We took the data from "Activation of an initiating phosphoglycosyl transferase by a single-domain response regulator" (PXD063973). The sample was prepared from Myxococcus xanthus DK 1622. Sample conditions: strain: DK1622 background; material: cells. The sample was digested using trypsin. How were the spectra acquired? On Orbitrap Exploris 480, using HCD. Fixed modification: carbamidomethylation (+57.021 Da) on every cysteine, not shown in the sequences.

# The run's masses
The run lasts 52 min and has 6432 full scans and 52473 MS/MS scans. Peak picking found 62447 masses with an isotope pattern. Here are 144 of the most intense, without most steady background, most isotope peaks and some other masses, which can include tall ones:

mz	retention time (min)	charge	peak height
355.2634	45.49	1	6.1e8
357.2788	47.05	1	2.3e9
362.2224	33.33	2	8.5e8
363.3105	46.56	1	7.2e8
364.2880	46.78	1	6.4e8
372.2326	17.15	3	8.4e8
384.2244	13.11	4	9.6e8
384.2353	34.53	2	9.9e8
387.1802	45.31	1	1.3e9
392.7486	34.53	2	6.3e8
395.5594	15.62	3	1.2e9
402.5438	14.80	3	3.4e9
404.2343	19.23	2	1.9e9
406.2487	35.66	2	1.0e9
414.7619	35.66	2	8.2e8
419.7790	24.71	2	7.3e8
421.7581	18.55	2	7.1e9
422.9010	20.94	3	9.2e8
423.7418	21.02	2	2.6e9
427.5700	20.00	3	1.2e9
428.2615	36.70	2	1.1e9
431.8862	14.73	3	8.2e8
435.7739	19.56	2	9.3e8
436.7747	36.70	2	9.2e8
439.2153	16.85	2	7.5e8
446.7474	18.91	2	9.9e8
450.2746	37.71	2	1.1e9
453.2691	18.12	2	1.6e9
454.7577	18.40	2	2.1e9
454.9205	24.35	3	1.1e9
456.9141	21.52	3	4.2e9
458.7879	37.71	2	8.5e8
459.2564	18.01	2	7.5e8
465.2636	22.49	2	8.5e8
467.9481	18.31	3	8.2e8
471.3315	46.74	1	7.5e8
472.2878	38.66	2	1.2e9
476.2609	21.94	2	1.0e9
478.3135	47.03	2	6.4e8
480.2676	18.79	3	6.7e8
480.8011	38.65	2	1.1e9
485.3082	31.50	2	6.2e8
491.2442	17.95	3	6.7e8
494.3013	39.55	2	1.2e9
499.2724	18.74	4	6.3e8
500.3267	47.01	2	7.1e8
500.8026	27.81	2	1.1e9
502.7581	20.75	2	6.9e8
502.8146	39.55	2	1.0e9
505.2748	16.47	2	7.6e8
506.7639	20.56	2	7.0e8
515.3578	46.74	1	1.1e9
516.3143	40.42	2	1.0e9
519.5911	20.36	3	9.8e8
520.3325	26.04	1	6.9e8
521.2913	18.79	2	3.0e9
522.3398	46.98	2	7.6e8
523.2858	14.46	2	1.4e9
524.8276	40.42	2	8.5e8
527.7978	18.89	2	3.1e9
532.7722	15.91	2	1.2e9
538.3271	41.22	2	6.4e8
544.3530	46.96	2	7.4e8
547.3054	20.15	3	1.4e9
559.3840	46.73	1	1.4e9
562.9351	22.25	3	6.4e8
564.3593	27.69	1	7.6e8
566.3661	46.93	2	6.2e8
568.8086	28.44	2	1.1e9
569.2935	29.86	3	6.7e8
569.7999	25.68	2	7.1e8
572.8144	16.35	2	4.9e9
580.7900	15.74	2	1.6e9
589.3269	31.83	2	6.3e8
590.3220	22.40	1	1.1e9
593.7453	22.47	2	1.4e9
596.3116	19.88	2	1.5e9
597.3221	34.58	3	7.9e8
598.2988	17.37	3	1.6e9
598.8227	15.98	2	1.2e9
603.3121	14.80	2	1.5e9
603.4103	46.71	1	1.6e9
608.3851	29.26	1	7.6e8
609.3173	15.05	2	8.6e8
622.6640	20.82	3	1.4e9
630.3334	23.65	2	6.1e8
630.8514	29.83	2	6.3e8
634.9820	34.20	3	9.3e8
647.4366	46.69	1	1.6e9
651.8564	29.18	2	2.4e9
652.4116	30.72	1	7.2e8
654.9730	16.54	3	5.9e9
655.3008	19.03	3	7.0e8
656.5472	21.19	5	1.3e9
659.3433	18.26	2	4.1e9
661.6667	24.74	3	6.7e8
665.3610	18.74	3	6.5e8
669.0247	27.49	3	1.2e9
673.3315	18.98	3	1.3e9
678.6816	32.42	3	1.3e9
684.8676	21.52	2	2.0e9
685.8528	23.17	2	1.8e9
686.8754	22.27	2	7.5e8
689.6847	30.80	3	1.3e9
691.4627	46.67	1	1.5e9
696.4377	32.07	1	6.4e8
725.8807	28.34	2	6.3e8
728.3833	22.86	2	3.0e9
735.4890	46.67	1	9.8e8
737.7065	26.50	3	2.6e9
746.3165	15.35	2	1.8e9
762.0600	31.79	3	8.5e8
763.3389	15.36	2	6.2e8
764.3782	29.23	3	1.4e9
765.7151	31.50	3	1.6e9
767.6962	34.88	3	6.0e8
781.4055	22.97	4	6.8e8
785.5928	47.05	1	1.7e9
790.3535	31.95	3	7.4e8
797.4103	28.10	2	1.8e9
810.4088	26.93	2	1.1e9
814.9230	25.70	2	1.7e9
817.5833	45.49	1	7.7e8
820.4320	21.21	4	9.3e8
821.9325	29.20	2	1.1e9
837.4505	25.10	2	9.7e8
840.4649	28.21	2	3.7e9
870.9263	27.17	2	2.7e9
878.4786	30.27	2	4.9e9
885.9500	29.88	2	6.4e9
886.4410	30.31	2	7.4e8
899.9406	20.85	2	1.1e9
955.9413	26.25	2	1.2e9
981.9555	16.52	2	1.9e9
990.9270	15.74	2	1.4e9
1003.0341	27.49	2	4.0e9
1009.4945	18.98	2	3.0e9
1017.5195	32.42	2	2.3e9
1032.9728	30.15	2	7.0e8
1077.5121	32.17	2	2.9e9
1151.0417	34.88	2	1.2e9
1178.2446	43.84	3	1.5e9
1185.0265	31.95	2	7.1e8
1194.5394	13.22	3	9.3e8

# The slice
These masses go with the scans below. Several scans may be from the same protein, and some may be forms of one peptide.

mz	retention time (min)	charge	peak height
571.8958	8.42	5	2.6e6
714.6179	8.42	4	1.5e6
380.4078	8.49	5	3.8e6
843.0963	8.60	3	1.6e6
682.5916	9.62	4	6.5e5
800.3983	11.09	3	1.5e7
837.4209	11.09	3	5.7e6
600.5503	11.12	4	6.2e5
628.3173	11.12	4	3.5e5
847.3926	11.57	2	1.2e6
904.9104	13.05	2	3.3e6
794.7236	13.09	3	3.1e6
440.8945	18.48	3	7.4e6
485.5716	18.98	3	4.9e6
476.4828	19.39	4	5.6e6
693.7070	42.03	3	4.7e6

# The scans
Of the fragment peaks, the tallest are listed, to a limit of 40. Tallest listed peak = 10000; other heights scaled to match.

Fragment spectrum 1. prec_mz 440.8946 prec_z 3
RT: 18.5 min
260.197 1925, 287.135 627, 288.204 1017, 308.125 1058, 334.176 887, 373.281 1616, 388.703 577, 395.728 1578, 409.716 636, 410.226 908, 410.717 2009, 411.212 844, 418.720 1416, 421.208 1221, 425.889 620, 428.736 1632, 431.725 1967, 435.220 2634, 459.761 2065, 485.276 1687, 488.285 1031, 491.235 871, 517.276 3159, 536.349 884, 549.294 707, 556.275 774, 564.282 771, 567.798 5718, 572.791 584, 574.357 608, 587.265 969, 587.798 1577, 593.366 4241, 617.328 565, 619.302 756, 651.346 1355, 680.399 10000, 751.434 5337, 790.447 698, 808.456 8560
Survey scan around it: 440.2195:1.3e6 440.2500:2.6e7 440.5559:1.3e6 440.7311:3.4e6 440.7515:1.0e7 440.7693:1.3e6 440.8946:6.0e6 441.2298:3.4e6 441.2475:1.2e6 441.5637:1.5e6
Peak assignments:
  564.282 y4
  410.226 y6^2
  459.761 y7^2
  517.276 y8^2
  567.798 y9^2
  287.135 y2-NH3
  418.720 b7-H2O^2
  435.220 parent-NH3^3
Ranked matches: {"WTDVVRPYER": "fairly confident, 95%"}
Protein: OB-fold nucleic acid binding domain protein (MXAN_2808, Q1D8J8)
Likely co-fragmented peptide: AGASGYLLK, 2+, precursor 440.25. Ions: y2 260.197, y3 373.281, y5 593.366, y6 680.399, y7 751.434, y8 808.456

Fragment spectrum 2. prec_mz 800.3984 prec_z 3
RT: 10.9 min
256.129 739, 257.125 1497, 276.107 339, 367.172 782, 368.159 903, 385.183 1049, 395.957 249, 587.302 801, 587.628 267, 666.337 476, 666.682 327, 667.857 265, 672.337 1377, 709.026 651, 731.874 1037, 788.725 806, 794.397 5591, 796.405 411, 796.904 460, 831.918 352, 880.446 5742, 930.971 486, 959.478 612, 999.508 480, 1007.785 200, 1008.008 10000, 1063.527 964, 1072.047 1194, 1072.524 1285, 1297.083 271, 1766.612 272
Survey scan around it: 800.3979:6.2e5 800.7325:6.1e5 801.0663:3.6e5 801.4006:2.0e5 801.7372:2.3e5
Peak assignments:
  667.857 y11^2
  731.874 y13^2
  796.405 y14^2
  831.918 y15^2
  880.446 y16^2
  930.971 y17^2
  959.478 y18^2
  1008.008 y19^2
  672.337 y19^3
  1072.047 y20^2
  257.125 b2
  385.183 b3
  999.508 y19-NH3^2
  1063.527 y20-NH3^2
  367.172 b3-H2O
  368.159 b3-NH3
  794.397 parent-H2O^3
  256.129 int PGT
  796.904 y14^2 iso1
Ranked matches: {"QQQPGTPAEGAPQQEQAQRPPR": "fairly confident, 90%"}
Protein: OB-fold nucleic acid binding domain protein (MXAN_2808, Q1D8J8)

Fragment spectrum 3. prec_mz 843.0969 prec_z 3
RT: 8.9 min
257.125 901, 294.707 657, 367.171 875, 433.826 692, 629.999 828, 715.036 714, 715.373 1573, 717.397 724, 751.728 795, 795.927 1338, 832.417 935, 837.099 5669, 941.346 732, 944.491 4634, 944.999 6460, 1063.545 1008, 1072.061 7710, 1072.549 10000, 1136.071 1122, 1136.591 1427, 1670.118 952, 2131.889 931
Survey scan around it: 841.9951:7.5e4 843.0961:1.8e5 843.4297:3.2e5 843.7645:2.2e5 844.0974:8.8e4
Compared with scan 2, the neutral mass is about 128.10 Da heavier. Shared peaks include scan 2's b2. Moved by the same mass, divided by the ion's charge: scan 2's y13^2 to 795.927 (y14^2 here), y16^2 to 944.491 (y17^2 here), y19^2 to 1072.061 (y20^2 here), y19^3 to 715.036 (y20^3 here), y20^2 to 1136.071 (y21^2 here).
Peak assignments:
  795.927 y14^2
  944.491 y17^2
  1072.061 y20^2
  715.036 y20^3
  1136.071 y21^2
  257.125 b2
  1063.545 y20-NH3^2
  367.171 b3-H2O
  837.099 parent-H2O^3
  715.373 y20^3 iso1
  944.999 y17^2 iso1
Ranked matches: {"QQQPGTPAEGAPQQEQAQRPPRK": "tentative, 60%"}
Protein: OB-fold nucleic acid binding domain protein (MXAN_2808, Q1D8J8), if the peptide is right

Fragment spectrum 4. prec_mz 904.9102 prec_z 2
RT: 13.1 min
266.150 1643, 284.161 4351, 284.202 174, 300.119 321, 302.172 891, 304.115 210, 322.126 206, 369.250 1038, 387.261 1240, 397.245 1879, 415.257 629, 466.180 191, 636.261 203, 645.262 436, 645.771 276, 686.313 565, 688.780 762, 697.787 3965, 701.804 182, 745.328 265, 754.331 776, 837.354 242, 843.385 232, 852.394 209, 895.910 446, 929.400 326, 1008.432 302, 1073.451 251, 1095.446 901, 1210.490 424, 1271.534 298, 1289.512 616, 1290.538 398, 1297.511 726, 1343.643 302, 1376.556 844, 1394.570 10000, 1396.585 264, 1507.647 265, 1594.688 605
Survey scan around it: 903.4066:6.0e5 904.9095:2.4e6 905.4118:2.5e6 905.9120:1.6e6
Peak assignments:
  322.126 y3
  466.180 y5
  837.354 y9
  1008.432 y11
  1095.446 y12
  1210.490 y13
  1297.511 y14
  1394.570 y15
  697.787 y15^2
  1507.647 y16
  754.331 y16^2
  1594.688 y17
  302.172 b3
  415.257 b4
  1343.643 b14
  852.394 b18^2
  304.115 y3-H2O
  1376.556 y15-H2O
  688.780 y15-H2O^2
  745.328 y16-H2O^2
  284.161 b3-H2O
  397.245 b4-H2O
  843.385 b18-H2O^2
  387.261 a4
  895.910 parent-H2O^2
  300.119 int PSD
Ranked matches: {"LTSLPSDSGNKGGEGSSES": "confident, 99%"}
Protein: OB-fold nucleic acid binding domain protein (MXAN_2808, Q1D8J8)

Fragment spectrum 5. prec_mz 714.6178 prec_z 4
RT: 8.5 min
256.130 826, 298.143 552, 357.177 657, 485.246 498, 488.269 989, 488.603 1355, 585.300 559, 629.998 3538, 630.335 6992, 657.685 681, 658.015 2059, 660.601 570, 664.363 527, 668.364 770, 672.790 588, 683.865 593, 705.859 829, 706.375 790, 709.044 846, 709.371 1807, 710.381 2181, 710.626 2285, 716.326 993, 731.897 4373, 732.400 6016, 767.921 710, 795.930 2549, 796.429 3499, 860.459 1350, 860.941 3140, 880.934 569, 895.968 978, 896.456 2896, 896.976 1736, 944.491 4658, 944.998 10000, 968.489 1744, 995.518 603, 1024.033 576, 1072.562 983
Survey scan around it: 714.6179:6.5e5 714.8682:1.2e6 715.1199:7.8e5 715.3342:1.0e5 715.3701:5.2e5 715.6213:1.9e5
Peak assignments:
  731.897 y12^2
  488.269 y12^3
  795.930 y14^2
  860.459 y15^2
  895.968 y16^2
  944.491 y17^2
  629.998 y17^3
  585.300 b5
  357.177 b6^2
  968.489 b9
  256.130 int PGT
  488.603 y12^3 iso1
  630.335 y17^3 iso1
  732.400 y12^2 iso1
  796.429 y14^2 iso1
  944.998 y17^2 iso1
Ranked matches: {"AEKQQQPGTPAEGAPQQEQAQRPPRK": "fairly confident, 90%"}
Protein: OB-fold nucleic acid binding domain protein (MXAN_2808, Q1D8J8)

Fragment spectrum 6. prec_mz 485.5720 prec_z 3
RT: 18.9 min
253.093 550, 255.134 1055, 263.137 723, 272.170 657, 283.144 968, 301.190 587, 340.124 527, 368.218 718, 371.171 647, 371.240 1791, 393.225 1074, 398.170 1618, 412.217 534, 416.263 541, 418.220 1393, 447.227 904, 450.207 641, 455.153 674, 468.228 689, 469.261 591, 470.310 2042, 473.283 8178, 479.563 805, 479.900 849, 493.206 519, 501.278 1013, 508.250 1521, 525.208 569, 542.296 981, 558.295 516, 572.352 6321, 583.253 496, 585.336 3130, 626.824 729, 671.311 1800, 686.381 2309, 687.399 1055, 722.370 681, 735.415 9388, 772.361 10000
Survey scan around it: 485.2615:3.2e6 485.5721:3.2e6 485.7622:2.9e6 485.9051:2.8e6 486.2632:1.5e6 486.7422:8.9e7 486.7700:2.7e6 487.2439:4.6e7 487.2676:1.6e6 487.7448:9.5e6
Peak assignments:
  272.170 y2
  371.240 y3
  470.310 y4
  585.336 y5
  686.381 y6
  558.295 y9^2
  626.824 y10^2
  418.220 y10^3
  447.227 y11^3
  340.124 b3
  455.153 b4
  583.253 b5
  493.206 b8^2
  479.563 parent-H2O^3
  479.900 parent-NH3^3
Ranked matches: {"DSHDKWTDVVRP": "confident, 99%"}
Protein: OB-fold nucleic acid binding domain protein (MXAN_2808, Q1D8J8)

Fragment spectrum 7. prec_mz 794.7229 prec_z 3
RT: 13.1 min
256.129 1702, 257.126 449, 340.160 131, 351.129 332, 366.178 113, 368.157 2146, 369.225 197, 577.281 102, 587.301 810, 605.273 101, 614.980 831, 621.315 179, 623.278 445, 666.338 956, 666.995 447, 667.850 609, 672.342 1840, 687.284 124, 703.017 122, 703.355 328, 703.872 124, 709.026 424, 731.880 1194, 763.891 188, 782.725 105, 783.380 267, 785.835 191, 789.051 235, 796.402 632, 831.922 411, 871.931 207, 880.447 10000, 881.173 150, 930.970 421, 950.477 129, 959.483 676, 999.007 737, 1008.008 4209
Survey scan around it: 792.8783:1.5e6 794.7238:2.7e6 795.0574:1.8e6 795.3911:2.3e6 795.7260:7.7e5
Against scan 2, the neutral mass is about 17.03 Da lighter. Recurring here: scan 2's y13^2, y14^2, y15^2, y16^2, y17^2, y18^2, y19^2 and y19^3. Moved by the same mass: that scan's b3 to 368.157.
Peak assignments:
  369.225 y3
  667.850 y11^2
  731.880 y13^2
  796.402 y14^2
  831.922 y15^2
  880.447 y16^2
  930.970 y17^2
  959.483 y18^2
  1008.008 y19^2
  672.342 y19^3
  368.157 b3
  623.278 b6
  871.931 y16-NH3^2
  950.477 y18-H2O^2
  999.007 y19-H2O^2
  351.129 b3-NH3
  605.273 b6-H2O
  340.160 a3
  789.051 parent-NH3^3
  256.129 int PGT
  257.126 int QQ
Ranked matches: {"(pyro)-QQQPGTPAEGAPQQEQAQRPPR": "fairly confident, 90%"}
Protein: OB-fold nucleic acid binding domain protein (MXAN_2808, Q1D8J8)

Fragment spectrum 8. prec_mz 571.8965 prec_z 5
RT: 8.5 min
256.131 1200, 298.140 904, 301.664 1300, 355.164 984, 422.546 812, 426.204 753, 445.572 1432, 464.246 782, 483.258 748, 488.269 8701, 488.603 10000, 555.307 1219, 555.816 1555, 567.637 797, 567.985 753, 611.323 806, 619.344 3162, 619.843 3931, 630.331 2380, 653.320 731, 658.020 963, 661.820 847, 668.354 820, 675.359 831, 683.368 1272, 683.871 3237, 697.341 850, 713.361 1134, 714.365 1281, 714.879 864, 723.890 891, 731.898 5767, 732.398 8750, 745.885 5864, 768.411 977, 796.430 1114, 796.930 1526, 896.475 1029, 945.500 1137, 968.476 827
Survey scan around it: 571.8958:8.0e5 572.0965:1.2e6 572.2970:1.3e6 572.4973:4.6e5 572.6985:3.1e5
Same neutral mass as scan 5, in a different charge state and at about the same time. Recurring here: that scan's b9, y12^2 and y12^3.
Peak assignments:
  555.307 y9^2
  619.344 y10^2
  683.368 y11^2
  731.898 y12^2
  488.269 y12^3
  713.361 b6
  968.476 b9
  661.820 b13^2
  697.341 b14^2
  653.320 b13-NH3^2
  256.131 int PGT
  298.140 int PAE
  355.164 int PAEG
  488.603 y12^3 iso1
  619.843 y10^2 iso1
  732.398 y12^2 iso1
Ranked matches: {"AEKQQQPGTPAEGAPQQEQAQRPPRK": "fairly confident, 90%"}
Protein: OB-fold nucleic acid binding domain protein (MXAN_2808, Q1D8J8)

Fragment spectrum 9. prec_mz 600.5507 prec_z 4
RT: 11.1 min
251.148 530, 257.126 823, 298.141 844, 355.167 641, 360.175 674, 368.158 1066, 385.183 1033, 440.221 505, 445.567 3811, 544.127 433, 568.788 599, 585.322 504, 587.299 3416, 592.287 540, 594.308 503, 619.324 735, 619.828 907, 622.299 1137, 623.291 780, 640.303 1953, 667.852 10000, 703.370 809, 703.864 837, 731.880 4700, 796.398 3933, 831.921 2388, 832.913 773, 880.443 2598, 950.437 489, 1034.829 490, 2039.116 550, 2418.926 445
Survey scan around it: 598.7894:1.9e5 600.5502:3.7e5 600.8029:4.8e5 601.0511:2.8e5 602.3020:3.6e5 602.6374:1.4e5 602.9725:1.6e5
Same neutral mass as scan 2, in a different charge state and at about the same time. Recurring here: that scan's b2, b3, y11^2, y13^2, y14^2, y15^2 and y16^2.
Peak assignments:
  619.324 y10^2
  667.852 y11^2
  445.567 y11^3
  703.370 y12^2
  731.880 y13^2
  796.398 y14^2
  831.921 y15^2
  880.443 y16^2
  587.299 y16^3
  257.126 b2
  385.183 b3
  640.303 b6
  368.158 b3-NH3
  622.299 b6-H2O
  298.141 int PAE
  619.828 y10^2 iso1
Ranked matches: {"QQQPGTPAEGAPQQEQAQRPPR": "fairly confident, 90%"}
Protein: OB-fold nucleic acid binding domain protein (MXAN_2808, Q1D8J8)

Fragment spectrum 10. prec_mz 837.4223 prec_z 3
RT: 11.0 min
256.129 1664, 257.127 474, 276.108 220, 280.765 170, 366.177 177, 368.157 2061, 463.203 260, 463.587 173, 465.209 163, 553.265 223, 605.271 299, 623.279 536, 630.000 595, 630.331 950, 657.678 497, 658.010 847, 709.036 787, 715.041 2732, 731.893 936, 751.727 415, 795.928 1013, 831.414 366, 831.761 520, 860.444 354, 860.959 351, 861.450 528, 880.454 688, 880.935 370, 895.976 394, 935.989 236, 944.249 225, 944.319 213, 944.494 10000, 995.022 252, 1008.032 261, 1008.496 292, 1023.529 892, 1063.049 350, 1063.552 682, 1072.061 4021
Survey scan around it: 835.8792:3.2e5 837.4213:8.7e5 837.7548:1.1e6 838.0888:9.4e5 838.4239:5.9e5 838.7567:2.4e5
Compared with scan 7, this peptide measures about 128.10 Da heavier. Shared peaks include that scan's b3 and b6. Moved by the same mass, divided by the ion's charge: that scan's y11^2 to 731.893 (y12^2 here), y13^2 to 795.928 (y14^2 here), y14^2 to 860.444 (y15^2 here), y15^2 to 895.976 (y16^2 here), y16^2 to 944.494 (y17^2 here).
Peak assignments:
  731.893 y12^2
  795.928 y14^2
  860.444 y15^2
  895.976 y16^2
  944.494 y17^2
  995.022 y18^2
  1023.529 y19^2
  1072.061 y20^2
  715.041 y20^3
  368.157 b3
  465.209 b4
  623.279 b6
  935.989 y17-NH3^2
  1063.049 y20-H2O^2
  1063.552 y20-NH3^2
  605.271 b6-H2O
  831.414 parent-H2O^3
  256.129 int PGT
  257.127 int QQ
  553.265 int PGTPAE
Ranked matches: {"(pyro)-QQQPGTPAEGAPQQEQAQRPPRK": "fairly confident, 90%"}
Protein: OB-fold nucleic acid binding domain protein (MXAN_2808, Q1D8J8)

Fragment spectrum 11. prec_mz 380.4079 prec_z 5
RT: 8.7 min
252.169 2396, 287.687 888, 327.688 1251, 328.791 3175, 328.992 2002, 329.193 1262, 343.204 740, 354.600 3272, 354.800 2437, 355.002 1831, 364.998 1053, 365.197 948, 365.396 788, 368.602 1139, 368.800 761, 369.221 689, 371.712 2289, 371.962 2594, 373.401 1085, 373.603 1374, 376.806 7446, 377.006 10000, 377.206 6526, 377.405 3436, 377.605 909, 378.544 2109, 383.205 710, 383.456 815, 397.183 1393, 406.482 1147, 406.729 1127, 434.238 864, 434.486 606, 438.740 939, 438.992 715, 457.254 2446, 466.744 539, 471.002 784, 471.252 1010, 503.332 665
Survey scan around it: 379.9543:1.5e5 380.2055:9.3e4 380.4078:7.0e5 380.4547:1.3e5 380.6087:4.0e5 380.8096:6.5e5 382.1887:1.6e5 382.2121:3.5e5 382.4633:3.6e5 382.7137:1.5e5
Peak assignments:
  369.221 y3
  327.688 y5^2
  378.544 y9^3
  328.791 y13^5
  354.600 y14^5
  383.205 b6^2
  397.183 b3-H2O
  471.252 b8-H2O^2
  376.806 parent-H2O^5
  377.006 parent-NH3^5
  328.992 y13^5 iso1
  329.193 y13^5 iso2
  354.800 y14^5 iso1
  355.002 y14^5 iso2
  377.206 parent-NH3^5 iso1
  377.405 parent-NH3^5 iso2
  377.605 parent-NH3^5 iso3
Ranked matches: {"EERPPRPPREERPPR": "tentative, 60%"}
Protein: OB-fold nucleic acid binding domain protein (MXAN_2808, Q1D8J8), if the peptide is right

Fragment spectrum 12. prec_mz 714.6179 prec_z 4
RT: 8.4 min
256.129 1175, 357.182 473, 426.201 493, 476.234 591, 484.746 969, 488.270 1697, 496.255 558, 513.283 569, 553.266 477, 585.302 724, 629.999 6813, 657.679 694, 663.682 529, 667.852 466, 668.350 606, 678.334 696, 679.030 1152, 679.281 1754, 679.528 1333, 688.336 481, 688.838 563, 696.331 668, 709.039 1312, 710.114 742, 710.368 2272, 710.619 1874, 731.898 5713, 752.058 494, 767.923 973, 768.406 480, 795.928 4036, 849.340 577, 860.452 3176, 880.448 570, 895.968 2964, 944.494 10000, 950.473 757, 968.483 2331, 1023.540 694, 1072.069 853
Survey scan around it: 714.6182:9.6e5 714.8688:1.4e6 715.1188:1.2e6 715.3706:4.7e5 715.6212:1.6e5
Same precursor as scan 5 and at about the same time. The peaks in common include that scan's b9, y12^2, y12^3, y14^2, y15^2, y16^2, y17^2 and y17^3.
Peak assignments:
  731.898 y12^2
  488.270 y12^3
  795.928 y14^2
  860.452 y15^2
  895.968 y16^2
  944.494 y17^2
  629.999 y17^3
  663.682 y18^3
  1023.540 y19^2
  1072.069 y20^2
  585.302 b5
  357.182 b6^2
  968.483 b9
  484.746 b9^2
  696.331 b6-NH3
  950.473 b9-H2O
  476.234 b9-NH3^2
  688.336 b14-H2O^2
  710.114 parent-H2O^4
  710.368 parent-NH3^4
  256.129 int PGT
  426.201 int PAEGA
  513.283 int KQQQ
  553.266 int PGTPAE
  688.838 b14-H2O^2 iso1
  710.619 parent-NH3^4 iso1
Ranked matches: {"AEKQQQPGTPAEGAPQQEQAQRPPRK": "fairly confident, 90%"}
Protein: OB-fold nucleic acid binding domain protein (MXAN_2808, Q1D8J8)

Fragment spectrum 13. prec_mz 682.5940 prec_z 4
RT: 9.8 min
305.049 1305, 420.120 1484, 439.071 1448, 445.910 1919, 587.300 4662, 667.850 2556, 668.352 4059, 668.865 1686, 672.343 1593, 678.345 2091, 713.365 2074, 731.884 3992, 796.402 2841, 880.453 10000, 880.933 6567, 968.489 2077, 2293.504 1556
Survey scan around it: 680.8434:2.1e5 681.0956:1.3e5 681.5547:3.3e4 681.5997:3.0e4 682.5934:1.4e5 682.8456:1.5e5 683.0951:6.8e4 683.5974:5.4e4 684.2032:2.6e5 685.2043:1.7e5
Against scan 5, the neutral mass is about 128.10 Da lighter. Recurring here: that scan's b9. Moved by the same mass, divided by the ion's charge: that scan's y12^2 to 667.850 (y11^2 here), y14^2 to 731.884 (y13^2 here), y15^2 to 796.402 (y14^2 here), y17^2 to 880.453 (y16^2 here), y17^3 to 587.300 (y16^3 here).
Peak assignments:
  667.850 y11^2
  731.884 y13^2
  796.402 y14^2
  880.453 y16^2
  587.300 y16^3
  672.343 y19^3
  713.365 b6
  968.489 b9
  678.345 parent-NH3^4
  668.352 y11^2 iso1
Ranked matches: {"AEKQQQPGTPAEGAPQQEQAQRPPR": "tentative, 60%"}
Protein: OB-fold nucleic acid binding domain protein (MXAN_2808, Q1D8J8), if the peptide is right

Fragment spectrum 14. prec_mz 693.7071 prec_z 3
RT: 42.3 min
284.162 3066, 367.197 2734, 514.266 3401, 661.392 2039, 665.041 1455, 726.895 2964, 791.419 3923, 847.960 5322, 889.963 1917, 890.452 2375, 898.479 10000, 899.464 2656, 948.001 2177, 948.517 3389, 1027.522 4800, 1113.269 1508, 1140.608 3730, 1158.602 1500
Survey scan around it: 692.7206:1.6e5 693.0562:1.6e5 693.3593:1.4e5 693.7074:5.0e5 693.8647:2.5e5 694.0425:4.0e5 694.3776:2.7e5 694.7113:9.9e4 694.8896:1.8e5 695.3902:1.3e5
Peak assignments:
  890.452 y8
  1027.522 y9
  514.266 y9^2
  1140.608 y10
  726.895 y13^2
  791.419 y14^2
  847.960 y15^2
  898.479 y16^2
  284.162 b3
  889.963 y16-NH3^2
  367.197 b4-H2O
Ranked matches: {"SPVTLEAQIIHSLESLDAR": "fairly confident, 90%"}
Protein: OB-fold nucleic acid binding domain protein (MXAN_2808, Q1D8J8)

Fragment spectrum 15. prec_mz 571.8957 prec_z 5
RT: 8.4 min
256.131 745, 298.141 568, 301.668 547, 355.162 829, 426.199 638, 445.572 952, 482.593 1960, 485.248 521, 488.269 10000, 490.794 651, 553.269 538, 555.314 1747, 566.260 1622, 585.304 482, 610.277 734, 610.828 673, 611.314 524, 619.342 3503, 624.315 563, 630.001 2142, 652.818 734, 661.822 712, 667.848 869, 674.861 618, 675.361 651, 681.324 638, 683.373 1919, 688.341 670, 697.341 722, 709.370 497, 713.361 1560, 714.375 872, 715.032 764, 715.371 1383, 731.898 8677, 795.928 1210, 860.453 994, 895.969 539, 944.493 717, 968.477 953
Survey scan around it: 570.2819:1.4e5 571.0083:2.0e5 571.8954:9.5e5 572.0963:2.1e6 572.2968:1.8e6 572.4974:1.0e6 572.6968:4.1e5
Same neutral mass as scan 5, at another charge and at about the same time. The peaks in common include scan 5's b9, y12^2, y12^3, y14^2, y15^2, y16^2, y17^2 and y17^3.
Peak assignments:
  490.794 y8^2
  555.314 y9^2
  619.342 y10^2
  683.373 y11^2
  731.898 y12^2
  488.269 y12^3
  795.928 y14^2
  860.453 y15^2
  895.969 y16^2
  944.493 y17^2
  630.001 y17^3
  715.032 y20^3
  585.304 b5
  713.361 b6
  968.477 b9
  661.822 b13^2
  697.341 b14^2
  610.828 y10-NH3^2
  674.861 y11-NH3^2
  652.818 b13-H2O^2
  688.341 b14-H2O^2
  256.131 int PGT
  298.141 int PAE
  355.162 int PAEG
  426.199 int PAEGA
  675.361 y11-NH3^2 iso1
  715.371 y20^3 iso1
Ranked matches: {"AEKQQQPGTPAEGAPQQEQAQRPPRK": "fairly confident, 90%"}
Protein: OB-fold nucleic acid binding domain protein (MXAN_2808, Q1D8J8)

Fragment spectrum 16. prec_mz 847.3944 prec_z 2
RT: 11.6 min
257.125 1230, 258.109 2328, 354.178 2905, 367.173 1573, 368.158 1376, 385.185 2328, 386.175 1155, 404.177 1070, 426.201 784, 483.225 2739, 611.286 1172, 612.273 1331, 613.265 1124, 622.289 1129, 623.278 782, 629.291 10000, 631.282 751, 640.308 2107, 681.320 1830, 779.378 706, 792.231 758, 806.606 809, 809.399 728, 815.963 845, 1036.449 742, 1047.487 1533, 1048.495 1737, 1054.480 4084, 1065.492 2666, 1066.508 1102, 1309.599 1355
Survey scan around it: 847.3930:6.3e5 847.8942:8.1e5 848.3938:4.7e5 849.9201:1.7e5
Relative to scan 9, the neutral mass is about 705.40 Da lighter. Shared peaks include scan 9's b2, b3 and b6.
Peak assignments:
  404.177 y3
  629.291 y5
  1054.480 y10
  1309.599 y13
  257.125 b2
  385.185 b3
  640.308 b6
  1065.492 b11
  258.109 y2-H2O
  611.286 y5-H2O
  612.273 y5-NH3
  367.173 b3-H2O
  368.158 b3-NH3
  622.289 b6-H2O
  623.278 b6-NH3
  1047.487 b11-H2O
  354.178 int QQP
  426.201 int PAEGA
  1048.495 b11-H2O iso1
Ranked matches: {"QQQPGTPAEGAPQQEQ": "fairly confident, 90%"}
Protein: OB-fold nucleic acid binding domain protein (MXAN_2808, Q1D8J8)

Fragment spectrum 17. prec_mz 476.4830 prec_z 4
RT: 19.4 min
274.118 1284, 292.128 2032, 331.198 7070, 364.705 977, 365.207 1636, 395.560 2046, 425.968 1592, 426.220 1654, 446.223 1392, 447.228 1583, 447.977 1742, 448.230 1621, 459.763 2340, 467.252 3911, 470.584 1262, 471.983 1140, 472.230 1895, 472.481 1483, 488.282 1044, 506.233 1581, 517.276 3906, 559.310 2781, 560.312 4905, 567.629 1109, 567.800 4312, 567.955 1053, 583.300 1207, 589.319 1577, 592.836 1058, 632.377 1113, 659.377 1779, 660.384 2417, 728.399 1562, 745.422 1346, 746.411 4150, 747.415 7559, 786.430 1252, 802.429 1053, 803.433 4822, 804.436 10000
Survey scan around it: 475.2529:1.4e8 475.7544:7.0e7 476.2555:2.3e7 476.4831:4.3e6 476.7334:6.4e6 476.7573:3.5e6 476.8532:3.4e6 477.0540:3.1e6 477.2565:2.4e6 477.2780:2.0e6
Relative to scan 1, the neutral mass is about 582.24 Da heavier. The peaks in common include that scan's y7^2, y8^2 and y9^2.
Peak assignments:
  459.763 y7^2
  517.276 y8^2
  567.800 y9^2
  425.968 y13^4
  292.128 b5^2
  802.429 y6-NH3
  471.983 parent-H2O^4
  472.230 parent-NH3^4
  426.220 y13^4 iso1
  472.481 parent-NH3^4 iso1
Ranked matches: {"DSHDKWTDVVRPYER": "fairly confident, 90%"}
Protein: OB-fold nucleic acid binding domain protein (MXAN_2808, Q1D8J8)

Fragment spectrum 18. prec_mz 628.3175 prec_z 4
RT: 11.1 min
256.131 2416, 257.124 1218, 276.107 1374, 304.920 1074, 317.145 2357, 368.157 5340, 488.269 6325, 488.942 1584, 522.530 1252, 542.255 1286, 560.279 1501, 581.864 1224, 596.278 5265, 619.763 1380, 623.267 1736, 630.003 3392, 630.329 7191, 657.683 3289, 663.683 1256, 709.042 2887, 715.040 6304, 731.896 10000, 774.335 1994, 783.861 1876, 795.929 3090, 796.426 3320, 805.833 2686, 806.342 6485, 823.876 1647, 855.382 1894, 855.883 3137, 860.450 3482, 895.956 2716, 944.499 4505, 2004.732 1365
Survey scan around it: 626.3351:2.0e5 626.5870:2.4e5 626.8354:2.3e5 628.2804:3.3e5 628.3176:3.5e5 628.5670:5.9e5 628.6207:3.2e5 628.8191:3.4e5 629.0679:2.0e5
The same neutral mass as scan 10, at another charge and at about the same time. Shared peaks include scan 10's b3, y12^2, y14^2, y15^2, y17^2 and y20^3.
Peak assignments:
  731.896 y12^2
  488.269 y12^3
  795.929 y14^2
  860.450 y15^2
  944.499 y17^2
  630.003 y17^3
  663.683 y18^3
  715.040 y20^3
  368.157 b3
  774.335 b8-NH3
  256.131 int PGT
  257.124 int QQ
  796.426 y14^2 iso1
Ranked matches: {"(pyro)-QQQPGTPAEGAPQQEQAQRPPRK": "fairly confident, 90%"}
Protein: OB-fold nucleic acid binding domain protein (MXAN_2808, Q1D8J8)

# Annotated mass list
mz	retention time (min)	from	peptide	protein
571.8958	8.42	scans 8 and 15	AEKQQQPGTPAEGAPQQEQAQRPPRK	OB-fold nucleic acid binding domain protein (Q1D8J8)
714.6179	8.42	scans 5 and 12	AEKQQQPGTPAEGAPQQEQAQRPPRK	OB-fold nucleic acid binding domain protein (Q1D8J8)
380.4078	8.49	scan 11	EERPPRPPREERPPR (uncertain)	OB-fold nucleic acid binding domain protein (Q1D8J8), if the peptide is right
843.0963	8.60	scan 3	QQQPGTPAEGAPQQEQAQRPPRK (uncertain)	OB-fold nucleic acid binding domain protein (Q1D8J8), if the peptide is right
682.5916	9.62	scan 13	AEKQQQPGTPAEGAPQQEQAQRPPR (uncertain)	OB-fold nucleic acid binding domain protein (Q1D8J8), if the peptide is right
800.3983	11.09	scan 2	QQQPGTPAEGAPQQEQAQRPPR	OB-fold nucleic acid binding domain protein (Q1D8J8)
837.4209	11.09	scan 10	(pyro)-QQQPGTPAEGAPQQEQAQRPPRK	OB-fold nucleic acid binding domain protein (Q1D8J8)
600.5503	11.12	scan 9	QQQPGTPAEGAPQQEQAQRPPR	OB-fold nucleic acid binding domain protein (Q1D8J8)
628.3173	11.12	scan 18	(pyro)-QQQPGTPAEGAPQQEQAQRPPRK	OB-fold nucleic acid binding domain protein (Q1D8J8)
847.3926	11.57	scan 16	QQQPGTPAEGAPQQEQ	OB-fold nucleic acid binding domain protein (Q1D8J8)
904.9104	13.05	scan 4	LTSLPSDSGNKGGEGSSES	OB-fold nucleic acid binding domain protein (Q1D8J8)
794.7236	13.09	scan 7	(pyro)-QQQPGTPAEGAPQQEQAQRPPR	OB-fold nucleic acid binding domain protein (Q1D8J8)
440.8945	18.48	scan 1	WTDVVRPYER	OB-fold nucleic acid binding domain protein (Q1D8J8)
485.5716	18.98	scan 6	DSHDKWTDVVRP	OB-fold nucleic acid binding domain protein (Q1D8J8)
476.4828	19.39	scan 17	DSHDKWTDVVRPYER	OB-fold nucleic acid binding domain protein (Q1D8J8)
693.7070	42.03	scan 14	SPVTLEAQIIHSLESLDAR	OB-fold nucleic acid binding domain protein (Q1D8J8)

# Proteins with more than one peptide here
- Scans 1, 2, 4, 5, 6, 7, 8, 9, 10, 12, 14, 15, 16, 17 and 18: 9 peptides of OB-fold nucleic acid binding domain protein (MXAN_2808, Q1D8J8). These scans cover residues 305-323, 334-348, 381-406 and 448-466 of its 466 residues. Scans 3, 11 and 13 may belong here too.